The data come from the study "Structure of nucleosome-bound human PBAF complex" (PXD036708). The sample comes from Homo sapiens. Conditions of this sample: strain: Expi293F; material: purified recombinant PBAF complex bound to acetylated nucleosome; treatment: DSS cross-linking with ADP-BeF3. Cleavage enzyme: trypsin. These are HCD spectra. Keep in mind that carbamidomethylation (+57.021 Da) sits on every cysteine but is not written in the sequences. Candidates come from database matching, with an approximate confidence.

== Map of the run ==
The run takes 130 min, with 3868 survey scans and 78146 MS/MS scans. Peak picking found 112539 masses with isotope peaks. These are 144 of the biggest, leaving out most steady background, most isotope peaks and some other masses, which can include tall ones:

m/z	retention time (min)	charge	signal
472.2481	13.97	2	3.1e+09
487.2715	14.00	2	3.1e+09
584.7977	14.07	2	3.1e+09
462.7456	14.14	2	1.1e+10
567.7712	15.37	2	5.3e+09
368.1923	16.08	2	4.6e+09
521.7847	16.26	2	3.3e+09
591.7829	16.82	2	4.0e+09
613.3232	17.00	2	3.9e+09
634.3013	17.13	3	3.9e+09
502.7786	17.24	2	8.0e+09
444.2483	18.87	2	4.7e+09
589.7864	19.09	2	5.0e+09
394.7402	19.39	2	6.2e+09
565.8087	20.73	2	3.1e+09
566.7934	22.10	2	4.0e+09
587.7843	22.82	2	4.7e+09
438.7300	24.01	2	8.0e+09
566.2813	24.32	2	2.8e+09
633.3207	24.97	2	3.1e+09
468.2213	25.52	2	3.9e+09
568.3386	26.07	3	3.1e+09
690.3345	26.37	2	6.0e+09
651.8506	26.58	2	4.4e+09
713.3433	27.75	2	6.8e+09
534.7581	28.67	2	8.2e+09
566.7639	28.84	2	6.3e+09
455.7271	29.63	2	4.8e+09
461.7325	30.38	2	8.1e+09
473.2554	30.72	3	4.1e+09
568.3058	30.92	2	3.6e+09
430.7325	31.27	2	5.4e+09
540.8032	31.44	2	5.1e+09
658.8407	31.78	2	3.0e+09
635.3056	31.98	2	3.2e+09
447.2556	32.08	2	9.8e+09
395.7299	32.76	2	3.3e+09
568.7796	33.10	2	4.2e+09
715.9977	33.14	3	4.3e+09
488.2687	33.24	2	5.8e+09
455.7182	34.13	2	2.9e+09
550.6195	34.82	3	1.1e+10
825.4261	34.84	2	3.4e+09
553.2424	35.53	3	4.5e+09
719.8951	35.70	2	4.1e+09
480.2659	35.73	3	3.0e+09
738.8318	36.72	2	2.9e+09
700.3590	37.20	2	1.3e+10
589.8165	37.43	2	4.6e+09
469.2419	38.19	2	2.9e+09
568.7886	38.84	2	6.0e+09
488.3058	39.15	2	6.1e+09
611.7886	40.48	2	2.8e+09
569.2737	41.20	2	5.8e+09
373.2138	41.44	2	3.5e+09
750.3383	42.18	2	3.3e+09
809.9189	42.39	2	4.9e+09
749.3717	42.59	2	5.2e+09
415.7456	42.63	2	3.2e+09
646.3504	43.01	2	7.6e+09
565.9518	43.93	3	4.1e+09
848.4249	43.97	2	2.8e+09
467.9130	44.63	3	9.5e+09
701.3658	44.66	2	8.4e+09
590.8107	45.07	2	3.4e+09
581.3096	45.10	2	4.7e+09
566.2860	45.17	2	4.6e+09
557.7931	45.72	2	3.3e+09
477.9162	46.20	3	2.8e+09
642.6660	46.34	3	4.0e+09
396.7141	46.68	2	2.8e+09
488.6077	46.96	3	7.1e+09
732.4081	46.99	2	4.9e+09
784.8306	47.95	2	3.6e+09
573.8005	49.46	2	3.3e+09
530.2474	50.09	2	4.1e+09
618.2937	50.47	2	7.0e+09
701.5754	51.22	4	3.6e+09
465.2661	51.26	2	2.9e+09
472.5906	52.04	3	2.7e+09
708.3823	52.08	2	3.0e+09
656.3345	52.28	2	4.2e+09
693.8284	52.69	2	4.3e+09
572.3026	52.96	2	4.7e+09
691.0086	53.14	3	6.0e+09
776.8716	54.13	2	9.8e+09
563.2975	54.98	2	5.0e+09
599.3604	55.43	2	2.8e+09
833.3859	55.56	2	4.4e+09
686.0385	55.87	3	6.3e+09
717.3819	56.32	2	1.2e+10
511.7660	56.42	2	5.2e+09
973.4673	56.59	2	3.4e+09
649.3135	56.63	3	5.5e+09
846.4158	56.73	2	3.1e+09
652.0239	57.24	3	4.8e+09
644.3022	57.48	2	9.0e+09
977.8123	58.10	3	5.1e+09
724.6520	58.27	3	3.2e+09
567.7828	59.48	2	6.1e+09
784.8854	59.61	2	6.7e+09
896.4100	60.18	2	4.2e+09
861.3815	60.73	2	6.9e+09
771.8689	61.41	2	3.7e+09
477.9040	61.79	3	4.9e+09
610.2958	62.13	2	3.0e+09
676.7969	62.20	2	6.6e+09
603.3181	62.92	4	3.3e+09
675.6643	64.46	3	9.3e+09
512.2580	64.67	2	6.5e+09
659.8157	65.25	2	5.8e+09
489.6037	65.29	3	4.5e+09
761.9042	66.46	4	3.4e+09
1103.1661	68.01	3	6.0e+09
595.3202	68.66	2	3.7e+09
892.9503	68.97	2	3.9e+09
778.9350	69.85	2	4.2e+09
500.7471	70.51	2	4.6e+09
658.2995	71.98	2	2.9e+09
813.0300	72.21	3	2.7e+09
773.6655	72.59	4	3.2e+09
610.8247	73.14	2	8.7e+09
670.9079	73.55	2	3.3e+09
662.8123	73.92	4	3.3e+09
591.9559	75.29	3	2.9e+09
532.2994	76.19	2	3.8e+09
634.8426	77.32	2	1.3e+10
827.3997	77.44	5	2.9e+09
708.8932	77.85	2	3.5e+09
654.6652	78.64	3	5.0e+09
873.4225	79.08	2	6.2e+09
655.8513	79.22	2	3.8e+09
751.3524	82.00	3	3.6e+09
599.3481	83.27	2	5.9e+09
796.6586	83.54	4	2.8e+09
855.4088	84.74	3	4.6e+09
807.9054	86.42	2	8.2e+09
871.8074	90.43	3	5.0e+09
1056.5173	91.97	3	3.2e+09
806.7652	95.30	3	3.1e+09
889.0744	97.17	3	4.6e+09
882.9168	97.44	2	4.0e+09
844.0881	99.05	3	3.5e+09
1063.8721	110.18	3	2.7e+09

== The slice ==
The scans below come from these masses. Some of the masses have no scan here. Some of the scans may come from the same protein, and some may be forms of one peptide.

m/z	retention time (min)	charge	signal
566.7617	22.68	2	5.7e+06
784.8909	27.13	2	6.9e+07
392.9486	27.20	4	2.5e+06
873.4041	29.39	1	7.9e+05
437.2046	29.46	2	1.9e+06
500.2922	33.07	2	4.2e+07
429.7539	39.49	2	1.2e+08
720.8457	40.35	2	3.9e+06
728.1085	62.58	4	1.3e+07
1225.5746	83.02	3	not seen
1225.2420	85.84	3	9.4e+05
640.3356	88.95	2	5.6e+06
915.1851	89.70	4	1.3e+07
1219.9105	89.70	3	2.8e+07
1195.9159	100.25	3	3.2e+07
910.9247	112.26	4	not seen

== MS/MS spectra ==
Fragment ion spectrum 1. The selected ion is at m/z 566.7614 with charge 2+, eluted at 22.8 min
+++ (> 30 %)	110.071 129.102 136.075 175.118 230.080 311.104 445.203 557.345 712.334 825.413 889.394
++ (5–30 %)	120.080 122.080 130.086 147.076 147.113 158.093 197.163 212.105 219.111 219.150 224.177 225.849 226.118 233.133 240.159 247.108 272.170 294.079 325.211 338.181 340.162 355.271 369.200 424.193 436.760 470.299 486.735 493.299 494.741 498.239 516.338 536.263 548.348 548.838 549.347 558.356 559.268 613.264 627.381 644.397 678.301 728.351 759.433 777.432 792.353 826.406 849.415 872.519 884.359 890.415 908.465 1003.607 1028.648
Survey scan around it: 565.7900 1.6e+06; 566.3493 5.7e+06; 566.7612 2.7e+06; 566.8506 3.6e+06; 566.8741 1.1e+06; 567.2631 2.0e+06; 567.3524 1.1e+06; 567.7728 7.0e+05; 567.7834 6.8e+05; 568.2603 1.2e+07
Shortlist: {"GSVPNQM(+15.99)MPR": "65%", "GSVPNQMM(+15.99)PR": "30%"}
Source protein: Histone acetyltransferase p300 (EP300, Q09472)
Matched peaks, taking the likeliest candidate: 175.12 y1+; 272.17 y2+; 678.30 y5+; 792.35 y6+; 889.39 y7+; 445.20 y7++; 494.74 y8++; 158.09 y1-NH3+; 728.35 y6-CH4SO+; 226.12 b3-H2O+

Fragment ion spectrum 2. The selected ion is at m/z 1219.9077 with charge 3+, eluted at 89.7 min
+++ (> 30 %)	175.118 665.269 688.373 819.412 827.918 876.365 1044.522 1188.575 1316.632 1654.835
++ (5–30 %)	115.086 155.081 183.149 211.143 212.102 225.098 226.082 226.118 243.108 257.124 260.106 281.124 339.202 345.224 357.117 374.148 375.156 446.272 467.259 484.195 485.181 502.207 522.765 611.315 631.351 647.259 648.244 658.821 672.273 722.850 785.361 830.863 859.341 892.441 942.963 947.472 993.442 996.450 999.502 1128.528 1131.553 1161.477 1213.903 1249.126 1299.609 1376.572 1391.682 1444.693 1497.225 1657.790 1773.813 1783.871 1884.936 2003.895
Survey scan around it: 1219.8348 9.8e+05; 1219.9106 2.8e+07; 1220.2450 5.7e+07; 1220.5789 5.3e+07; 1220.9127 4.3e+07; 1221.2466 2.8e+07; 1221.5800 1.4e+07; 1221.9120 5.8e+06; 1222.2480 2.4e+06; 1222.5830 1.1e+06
Shortlist: {"QNMQYPNPGMGSAGNLLTEPLQQGSPQMGGQTGLR": "99%"}
Source protein: Histone acetyltransferase p300 (EP300, Q09472)
Matched peaks: 175.12 y1+; 345.22 y3+; 446.27 y4+; 631.35 y6+; 688.37 y7+; 819.41 y8+; 947.47 y9+; 1044.52 y10+; 522.77 y10++; 1131.55 y11+; 1188.58 y12+; 1316.63 y13+; 658.82 y13++; 1444.69 y14+; 722.85 y14++; 1654.84 y16+; 827.92 y16++; 1783.87 y17+; 892.44 y17++; 942.96 y18++; 999.50 y19++; 1249.13 y25++; 1391.68 y28++; 1497.23 y30++; 243.11 b2+; 374.15 b3+; 502.21 b4+; 665.27 b5+; 876.37 b7+; 1161.48 b10+; 1376.57 b13+; 1773.81 b17+; 2003.90 b19+; 1299.61 y13-NH3+; 225.10 b2-H2O+; 226.08 b2-NH3+; 484.20 b4-H2O+; 485.18 b4-NH3+; 647.26 b5-H2O+; 648.24 b5-NH3+; 859.34 b7-NH3+; 1213.90 parent-H2O+++; 155.08 int(PG); 183.15 int(PL-CO); 211.14 int(PL); 212.10 int(PN); 226.12 int(PQ); 257.12 int(QQ); 260.11 int(MQ); 339.20 int(PLQ); 467.26 int(PLQQ); 611.32 int(PLQQGS)

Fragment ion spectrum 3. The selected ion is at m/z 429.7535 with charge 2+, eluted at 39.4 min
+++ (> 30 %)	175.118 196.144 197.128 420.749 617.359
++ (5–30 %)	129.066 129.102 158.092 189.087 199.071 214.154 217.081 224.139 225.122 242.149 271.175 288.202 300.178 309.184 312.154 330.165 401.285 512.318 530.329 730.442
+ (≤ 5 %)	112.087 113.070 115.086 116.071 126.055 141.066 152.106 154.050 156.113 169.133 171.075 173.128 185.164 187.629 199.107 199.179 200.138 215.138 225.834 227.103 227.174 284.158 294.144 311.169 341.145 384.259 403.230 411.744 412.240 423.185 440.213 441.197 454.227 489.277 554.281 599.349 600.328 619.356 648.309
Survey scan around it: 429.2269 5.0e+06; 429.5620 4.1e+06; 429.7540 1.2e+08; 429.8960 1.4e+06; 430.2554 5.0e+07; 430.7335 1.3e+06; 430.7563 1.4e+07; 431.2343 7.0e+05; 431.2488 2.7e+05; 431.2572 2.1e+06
Shortlist: {"QLSELLR": "99%"}
Source protein: Histone acetyltransferase p300 (EP300, Q09472) (or a close relative)
Matched peaks: 175.12 y1+; 288.20 y2+; 401.29 y3+; 530.33 y4+; 617.36 y5+; 309.18 y5++; 730.44 y6+; 242.15 b2+; 158.09 y1-NH3+; 271.18 y2-NH3+; 384.26 y3-NH3+; 512.32 y4-H2O+; 599.35 y5-H2O+; 600.33 y5-NH3+; 300.18 y5-H2O++; 224.14 b2-H2O+; 225.12 b2-NH3+; 311.17 b3-H2O+; 312.15 b3-NH3+; 440.21 b4-H2O+; 441.20 b4-NH3+; 554.28 b5-NH3+; 214.15 a2+; 420.75 parent-H2O++; 189.09 int(SE-CO); 199.07 int(SE-H2O); 199.18 int(LL-CO); 217.08 int(SE); 227.17 int(LL); 330.17 int(LSE); 112.09 immonium R-NH3

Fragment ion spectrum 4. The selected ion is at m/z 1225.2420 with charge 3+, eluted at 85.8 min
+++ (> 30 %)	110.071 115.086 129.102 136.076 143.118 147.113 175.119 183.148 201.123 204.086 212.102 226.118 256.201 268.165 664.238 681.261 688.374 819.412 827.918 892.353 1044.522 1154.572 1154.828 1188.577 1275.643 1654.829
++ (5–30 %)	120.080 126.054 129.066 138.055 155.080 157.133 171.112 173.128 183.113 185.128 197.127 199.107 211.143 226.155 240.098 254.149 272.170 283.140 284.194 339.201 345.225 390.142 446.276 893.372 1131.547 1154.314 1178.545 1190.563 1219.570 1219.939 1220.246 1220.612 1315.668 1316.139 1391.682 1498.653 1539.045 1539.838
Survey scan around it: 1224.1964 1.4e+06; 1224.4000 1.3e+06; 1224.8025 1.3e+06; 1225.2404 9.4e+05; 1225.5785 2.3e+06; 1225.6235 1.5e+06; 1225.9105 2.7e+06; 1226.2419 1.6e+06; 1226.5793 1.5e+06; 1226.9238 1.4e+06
Relative to scan 2, this peptide measures about 16.00 Da heavier. Shared peaks include that scan's y7+, y8+, y10+, y11+, y12+, y16+, y16++ and y28++. Moved by the same mass: that scan's b3+ to 390.14, b5+ to 681.26, b7+ to 892.35.
Shortlist: {"QNM(+15.99)QYPNPGMGSAGNLLTEPLQQGSPQMGGQTGLR": "90%"}
Source protein: Histone acetyltransferase p300 (EP300, Q09472)
Matched peaks: 175.12 y1+; 345.23 y3+; 446.28 y4+; 688.37 y7+; 819.41 y8+; 1044.52 y10+; 1131.55 y11+; 1188.58 y12+; 1654.83 y16+; 827.92 y16++; 1220.61 y24++; 1391.68 y28++; 390.14 b3+; 681.26 b5+; 892.35 b7+; 664.24 b5-NH3+; 1219.57 parent-NH3+++; 339.20 int(PLQ); 136.08 immonium Y

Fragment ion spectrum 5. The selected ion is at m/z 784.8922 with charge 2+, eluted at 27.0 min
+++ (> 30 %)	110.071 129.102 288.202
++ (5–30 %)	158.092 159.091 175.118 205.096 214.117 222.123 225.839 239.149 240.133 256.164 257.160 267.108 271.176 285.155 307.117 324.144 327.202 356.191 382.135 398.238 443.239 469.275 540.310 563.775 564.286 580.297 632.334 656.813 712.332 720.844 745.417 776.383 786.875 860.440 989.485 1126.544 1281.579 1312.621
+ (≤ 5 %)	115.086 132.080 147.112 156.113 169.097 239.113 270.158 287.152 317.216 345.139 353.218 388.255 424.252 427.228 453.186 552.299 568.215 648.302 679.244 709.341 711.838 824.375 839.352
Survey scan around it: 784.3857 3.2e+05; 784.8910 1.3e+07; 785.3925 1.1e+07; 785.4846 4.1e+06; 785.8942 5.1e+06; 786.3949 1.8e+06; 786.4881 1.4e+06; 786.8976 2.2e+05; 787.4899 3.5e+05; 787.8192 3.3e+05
Shortlist: {"KQWHEDITQDLR": "99%"}
Source protein: Histone acetyltransferase p300 (EP300, Q09472)
Matched peaks: 175.12 y1+; 288.20 y2+; 632.33 y5+; 745.42 y6+; 860.44 y7+; 989.49 y8+; 1126.54 y9+; 563.78 y9++; 1312.62 y10+; 656.81 y10++; 720.84 y11++; 257.16 b2+; 443.24 b3+; 580.30 b4+; 709.34 b5+; 1281.58 b10+; 158.09 y1-NH3+; 271.18 y2-NH3+; 648.30 y10-NH3++; 711.84 y11-H2O++; 712.33 y11-NH3++; 239.15 b2-H2O+; 240.13 b2-NH3+; 552.30 a4+; 776.38 parent-NH3++; 239.11 int(HE-CO); 267.11 int(HE); 324.14 int(WH); 345.14 int(TQD); 382.14 int(HED); 453.19 int(WHE); 568.22 int(WHED); 110.07 immonium H; 159.09 immonium W

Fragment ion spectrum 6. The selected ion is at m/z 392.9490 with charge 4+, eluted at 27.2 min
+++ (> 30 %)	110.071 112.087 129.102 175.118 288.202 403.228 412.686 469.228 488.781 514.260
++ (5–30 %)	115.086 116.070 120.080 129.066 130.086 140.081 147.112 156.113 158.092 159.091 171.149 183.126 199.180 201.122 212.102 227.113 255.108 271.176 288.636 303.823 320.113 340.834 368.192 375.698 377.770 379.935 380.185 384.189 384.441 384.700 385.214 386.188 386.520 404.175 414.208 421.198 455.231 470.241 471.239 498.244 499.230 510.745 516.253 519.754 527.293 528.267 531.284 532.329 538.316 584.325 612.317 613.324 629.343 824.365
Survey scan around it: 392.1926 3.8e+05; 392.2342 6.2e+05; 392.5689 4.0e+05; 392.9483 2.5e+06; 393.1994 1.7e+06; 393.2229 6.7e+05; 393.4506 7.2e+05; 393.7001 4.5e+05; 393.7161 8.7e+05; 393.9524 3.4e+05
Shortlist: {"KQWHEDITQDLR": "99%"}
Source protein: Histone acetyltransferase p300 (EP300, Q09472)
Matched peaks: 175.12 y1+; 288.20 y2+; 403.23 y3+; 531.28 y4+; 824.37 b6+; 412.69 b6++; 469.23 b7++; 519.75 b8++; 158.09 y1-NH3+; 271.18 y2-NH3+; 385.21 y3-H2O+; 514.26 y4-NH3+; 120.08 b2-H2O++; 404.18 b6-NH3++; 510.75 b8-H2O++; 110.07 immonium H; 112.09 immonium R-NH3; 159.09 immonium W

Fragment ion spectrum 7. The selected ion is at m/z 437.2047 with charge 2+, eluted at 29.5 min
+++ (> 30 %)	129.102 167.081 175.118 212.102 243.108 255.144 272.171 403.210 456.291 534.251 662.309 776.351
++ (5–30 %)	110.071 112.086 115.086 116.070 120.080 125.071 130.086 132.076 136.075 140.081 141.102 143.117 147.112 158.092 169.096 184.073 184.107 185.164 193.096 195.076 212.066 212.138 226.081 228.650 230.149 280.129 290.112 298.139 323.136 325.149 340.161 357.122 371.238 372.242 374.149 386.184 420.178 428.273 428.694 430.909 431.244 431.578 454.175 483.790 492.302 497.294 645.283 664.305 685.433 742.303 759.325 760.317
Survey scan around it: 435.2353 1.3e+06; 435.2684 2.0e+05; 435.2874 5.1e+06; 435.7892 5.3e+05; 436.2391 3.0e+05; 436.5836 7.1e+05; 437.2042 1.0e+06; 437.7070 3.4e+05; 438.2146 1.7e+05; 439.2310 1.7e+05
Shortlist: {"PNQMMPR": "99%"}
Source protein: Histone acetyltransferase p300 (EP300, Q09472)
Matched peaks: 175.12 y1+; 272.17 y2+; 403.21 y3+; 534.25 y4+; 662.31 y5+; 776.35 y6+; 212.10 b2+; 340.16 b3+; 158.09 y1-NH3+; 255.14 y2-NH3+; 386.18 y3-NH3+; 645.28 y5-NH3+; 759.33 y6-NH3+; 195.08 b2-NH3+; 323.14 b3-NH3+; 454.18 b4-NH3+; 184.11 a2+; 428.69 parent-NH3++; 243.11 int(NQ); 374.15 int(NQM); 112.09 immonium R-NH3

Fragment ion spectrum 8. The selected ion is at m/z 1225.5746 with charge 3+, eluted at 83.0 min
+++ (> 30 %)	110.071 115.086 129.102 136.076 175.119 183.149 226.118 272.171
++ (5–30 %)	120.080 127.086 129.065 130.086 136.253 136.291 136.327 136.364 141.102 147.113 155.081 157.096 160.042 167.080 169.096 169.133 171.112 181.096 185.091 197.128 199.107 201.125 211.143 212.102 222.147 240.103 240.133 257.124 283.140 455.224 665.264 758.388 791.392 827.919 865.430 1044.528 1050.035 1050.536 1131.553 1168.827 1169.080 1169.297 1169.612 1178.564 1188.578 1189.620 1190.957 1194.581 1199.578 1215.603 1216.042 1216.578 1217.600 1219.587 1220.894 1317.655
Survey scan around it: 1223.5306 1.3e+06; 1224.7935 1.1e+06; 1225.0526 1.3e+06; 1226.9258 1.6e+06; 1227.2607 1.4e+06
Shortlist: {"QNMQYPNPGM(+15.99)GSAGNLLTEPLQQGSPQMGGQTGLR via the M+1 peak": "45%", "QNM(+15.99)QYPNPGMGSAGNLLTEPLQQGSPQMGGQTGLR via the M+1 peak": "10%", "something unlisted": "45%"}
Source protein: Histone acetyltransferase p300 (EP300, Q09472), if the peptide is right
Matched peaks, taking the likeliest candidate: 175.12 y1+; 1044.53 y10+; 1131.55 y11+; 1188.58 y12+; 827.92 y16++; 665.26 b5+; 136.08 immonium Y

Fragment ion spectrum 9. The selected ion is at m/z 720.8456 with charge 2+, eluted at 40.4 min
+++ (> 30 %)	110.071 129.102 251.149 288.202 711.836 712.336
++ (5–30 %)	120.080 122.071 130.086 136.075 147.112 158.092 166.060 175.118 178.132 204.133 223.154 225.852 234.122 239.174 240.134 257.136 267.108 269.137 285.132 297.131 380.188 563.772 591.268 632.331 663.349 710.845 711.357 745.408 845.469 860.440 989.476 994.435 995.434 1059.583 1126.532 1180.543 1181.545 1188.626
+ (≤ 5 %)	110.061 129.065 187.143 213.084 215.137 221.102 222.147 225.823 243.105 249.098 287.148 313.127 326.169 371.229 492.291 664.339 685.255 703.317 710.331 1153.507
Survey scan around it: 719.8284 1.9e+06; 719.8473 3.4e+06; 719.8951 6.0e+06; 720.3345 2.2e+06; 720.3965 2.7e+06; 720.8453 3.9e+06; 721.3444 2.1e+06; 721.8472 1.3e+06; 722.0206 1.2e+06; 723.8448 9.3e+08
Compared with scan 5, the neutral mass is about 128.09 Da lighter. Shared peaks include that scan's y1+, y2+, y5+, y6+, y7+, y8+, y9+ and y9++. Shifted by that mass: that scan's b10+ to 1153.51 (b9+ here).
Shortlist: {"QWHEDITQDLR": "99%"}
Source protein: Histone acetyltransferase p300 (EP300, Q09472)
Matched peaks: 175.12 y1+; 288.20 y2+; 632.33 y5+; 745.41 y6+; 860.44 y7+; 989.48 y8+; 1126.53 y9+; 563.77 y9++; 1153.51 b9+; 158.09 y1-NH3+; 297.13 b2-H2O+; 287.15 a2+; 711.84 parent-H2O++; 712.34 parent-NH3++; 110.07 immonium H

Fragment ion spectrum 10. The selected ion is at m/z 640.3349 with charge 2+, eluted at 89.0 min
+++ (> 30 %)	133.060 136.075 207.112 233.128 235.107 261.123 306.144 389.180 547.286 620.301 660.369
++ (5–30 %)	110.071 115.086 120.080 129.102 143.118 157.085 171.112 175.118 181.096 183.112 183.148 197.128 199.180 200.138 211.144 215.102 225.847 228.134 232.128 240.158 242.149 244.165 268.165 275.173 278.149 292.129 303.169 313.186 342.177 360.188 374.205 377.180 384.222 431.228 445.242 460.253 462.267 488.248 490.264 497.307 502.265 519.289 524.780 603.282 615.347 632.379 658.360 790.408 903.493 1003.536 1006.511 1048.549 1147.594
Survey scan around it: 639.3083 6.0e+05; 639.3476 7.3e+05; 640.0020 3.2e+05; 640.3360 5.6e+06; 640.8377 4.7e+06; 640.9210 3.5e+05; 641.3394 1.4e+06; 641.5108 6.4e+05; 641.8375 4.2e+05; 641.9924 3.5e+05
Shortlist: {"AYAALGLPYQVN": "99%"}
Source protein: Histone acetyltransferase p300 (EP300, Q09472)
Matched peaks: 133.06 y1+; 232.13 y2+; 360.19 y3+; 620.30 y5+; 790.41 y7+; 903.49 y8+; 235.11 b2+; 306.14 b3+; 377.18 b4+; 490.26 b5+; 547.29 b6+; 660.37 b7+; 1048.55 b10+; 215.10 y2-NH3+; 342.18 y3-H2O+; 603.28 y5-NH3+; 207.11 a2+; 278.15 a3+; 462.27 a5+; 519.29 a6+; 632.38 a7+; 143.12 int(LG-CO); 171.11 int(LG); 183.15 int(LP-CO); 200.14 int(QV-CO); 211.14 int(LP); 228.13 int(QV); 233.13 int(PY-CO); 242.15 int(ALG); 261.12 int(PY); 268.17 int(GLP); 292.13 int(YQ); 313.19 int(AALG); 374.21 int(LPY); 389.18 int(PYQ); 431.23 int(GLPY); 488.25 int(PYQV); 502.27 int(LPYQ); 136.08 immonium Y

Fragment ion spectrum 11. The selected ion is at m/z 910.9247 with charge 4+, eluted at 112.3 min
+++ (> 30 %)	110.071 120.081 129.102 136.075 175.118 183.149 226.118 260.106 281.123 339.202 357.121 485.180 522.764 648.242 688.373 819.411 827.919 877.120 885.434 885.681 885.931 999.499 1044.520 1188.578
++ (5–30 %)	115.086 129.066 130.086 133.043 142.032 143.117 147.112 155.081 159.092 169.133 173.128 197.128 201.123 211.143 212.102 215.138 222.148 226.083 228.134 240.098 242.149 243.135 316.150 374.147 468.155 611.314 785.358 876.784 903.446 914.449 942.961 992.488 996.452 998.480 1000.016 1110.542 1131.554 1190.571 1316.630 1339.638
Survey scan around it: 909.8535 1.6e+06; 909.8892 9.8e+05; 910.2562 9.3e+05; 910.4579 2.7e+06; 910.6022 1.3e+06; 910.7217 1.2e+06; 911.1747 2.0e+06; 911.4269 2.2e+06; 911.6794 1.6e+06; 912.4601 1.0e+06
Against scan 2, the neutral mass is about 17.03 Da lighter. Shared peaks include that scan's y10+, y10++, y11+, y12+, y13+, y16++, y18++ and y19++. Moved by the same mass: scan 2's b2+ to 226.08, b3+ to 357.12, b4+ to 485.18, b5+ to 648.24.
Shortlist: {"(-17.03)-QNMQYPNPGMGSAGNLLTEPLQQGSPQMGGQTGLR": "90%"}
Source protein: Histone acetyltransferase p300 (EP300, Q09472)
Matched peaks: 175.12 y1+; 688.37 y7+; 819.41 y8+; 1044.52 y10+; 522.76 y10++; 1131.55 y11+; 1188.58 y12+; 1316.63 y13+; 827.92 y16++; 942.96 y18++; 999.50 y19++; 226.08 b2+; 357.12 b3+; 485.18 b4+; 648.24 b5+; 468.16 b4-NH3+; 339.20 int(PLQ); 374.15 int(NMQ); 611.31 int(PLQQGS); 136.08 immonium Y

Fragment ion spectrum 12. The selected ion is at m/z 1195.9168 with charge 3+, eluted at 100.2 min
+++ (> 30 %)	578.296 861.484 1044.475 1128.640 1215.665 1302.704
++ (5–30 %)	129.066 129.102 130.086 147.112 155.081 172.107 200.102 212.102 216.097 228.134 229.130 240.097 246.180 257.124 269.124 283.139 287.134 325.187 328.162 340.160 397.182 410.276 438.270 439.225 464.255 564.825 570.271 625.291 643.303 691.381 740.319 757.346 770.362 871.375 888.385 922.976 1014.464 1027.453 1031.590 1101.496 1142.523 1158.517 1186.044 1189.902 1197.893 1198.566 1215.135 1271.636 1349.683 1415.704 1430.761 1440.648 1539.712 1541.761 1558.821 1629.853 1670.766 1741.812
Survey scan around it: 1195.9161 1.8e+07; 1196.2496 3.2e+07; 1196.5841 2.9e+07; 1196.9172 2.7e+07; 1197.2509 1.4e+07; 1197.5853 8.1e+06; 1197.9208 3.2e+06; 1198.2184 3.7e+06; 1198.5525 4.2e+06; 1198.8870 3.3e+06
Shortlist: {"SGSSPNLNMGVGGPGQVMASQAQQSSPGLGLINSMVK": "99%"}
Source protein: Histone acetyltransferase p300 (EP300, Q09472)
Matched peaks: 147.11 y1+; 246.18 y2+; 464.26 y4+; 578.30 y5+; 691.38 y6+; 861.48 y8+; 1031.59 y10+; 1128.64 y11+; 564.83 y11++; 1215.67 y12+; 1302.70 y13+; 1430.76 y14+; 1558.82 y15+; 1629.85 y16+; 922.98 y18++; 1271.64 y26++; 1349.68 y28++; 643.30 b7+; 757.35 b8+; 888.39 b9+; 1044.48 b11+; 1101.50 b12+; 1158.52 b13+; 1440.65 b16+; 1539.71 b17+; 1670.77 b18+; 129.10 y1-H2O+; 130.09 y1-NH3+; 625.29 b7-H2O+; 740.32 b8-NH3+; 1027.45 b11-NH3+; 1189.90 parent-H2O+++; 155.08 int(GP); 172.11 int(QA-CO); 200.10 int(QA); 212.10 int(PN); 216.10 int(SQ); 228.13 int(NL); 229.13 int(QQ-CO); 257.12 int(QQ); 269.12 int(GGPG); 283.14 int(PGQ); 287.13 int(ASQ); 325.19 int(PNL); 328.16 int(QAQ); 340.16 int(GPGQ); 438.27 int(PGLGL); 570.27 int(PNLNM)

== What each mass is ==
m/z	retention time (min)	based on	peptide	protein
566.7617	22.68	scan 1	GSVPNQM(+15.99)MPR (site uncertain)	EP300
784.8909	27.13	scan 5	KQWHEDITQDLR	EP300
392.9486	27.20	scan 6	KQWHEDITQDLR	EP300
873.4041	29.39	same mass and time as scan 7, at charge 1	PNQMMPR	EP300
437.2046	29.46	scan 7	PNQMMPR	EP300
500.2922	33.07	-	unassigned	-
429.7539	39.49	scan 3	QLSELLR	EP300 (or a close relative)
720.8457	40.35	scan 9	QWHEDITQDLR	EP300
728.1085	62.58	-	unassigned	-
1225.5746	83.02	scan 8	QNMQYPNPGM(+15.99)GSAGNLLTEPLQQGSPQMGGQTGLR via the M+1 peak (only a guess)	EP300, if the peptide is right
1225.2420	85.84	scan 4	QNM(+15.99)QYPNPGMGSAGNLLTEPLQQGSPQMGGQTGLR	EP300
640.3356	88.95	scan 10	AYAALGLPYQVN	EP300
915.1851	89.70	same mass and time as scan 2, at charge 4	QNMQYPNPGMGSAGNLLTEPLQQGSPQMGGQTGLR	EP300
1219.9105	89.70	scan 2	QNMQYPNPGMGSAGNLLTEPLQQGSPQMGGQTGLR	EP300
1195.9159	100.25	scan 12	SGSSPNLNMGVGGPGQVMASQAQQSSPGLGLINSMVK	EP300
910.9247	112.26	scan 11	(-17.03)-QNMQYPNPGMGSAGNLLTEPLQQGSPQMGGQTGLR	EP300

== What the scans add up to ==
- Scans 1, 2, 3, 4, 5, 6, 7, 9, 10, 11 and 12: 8 peptides of Histone acetyltransferase p300 (EP300, Q09472). These scans cover residues 80-123, 203-237, 467-478, 569-580 and 696-705 of its 2414 residues. 1 of the peptides could also come from a close relative. Scan 8 may belong here too.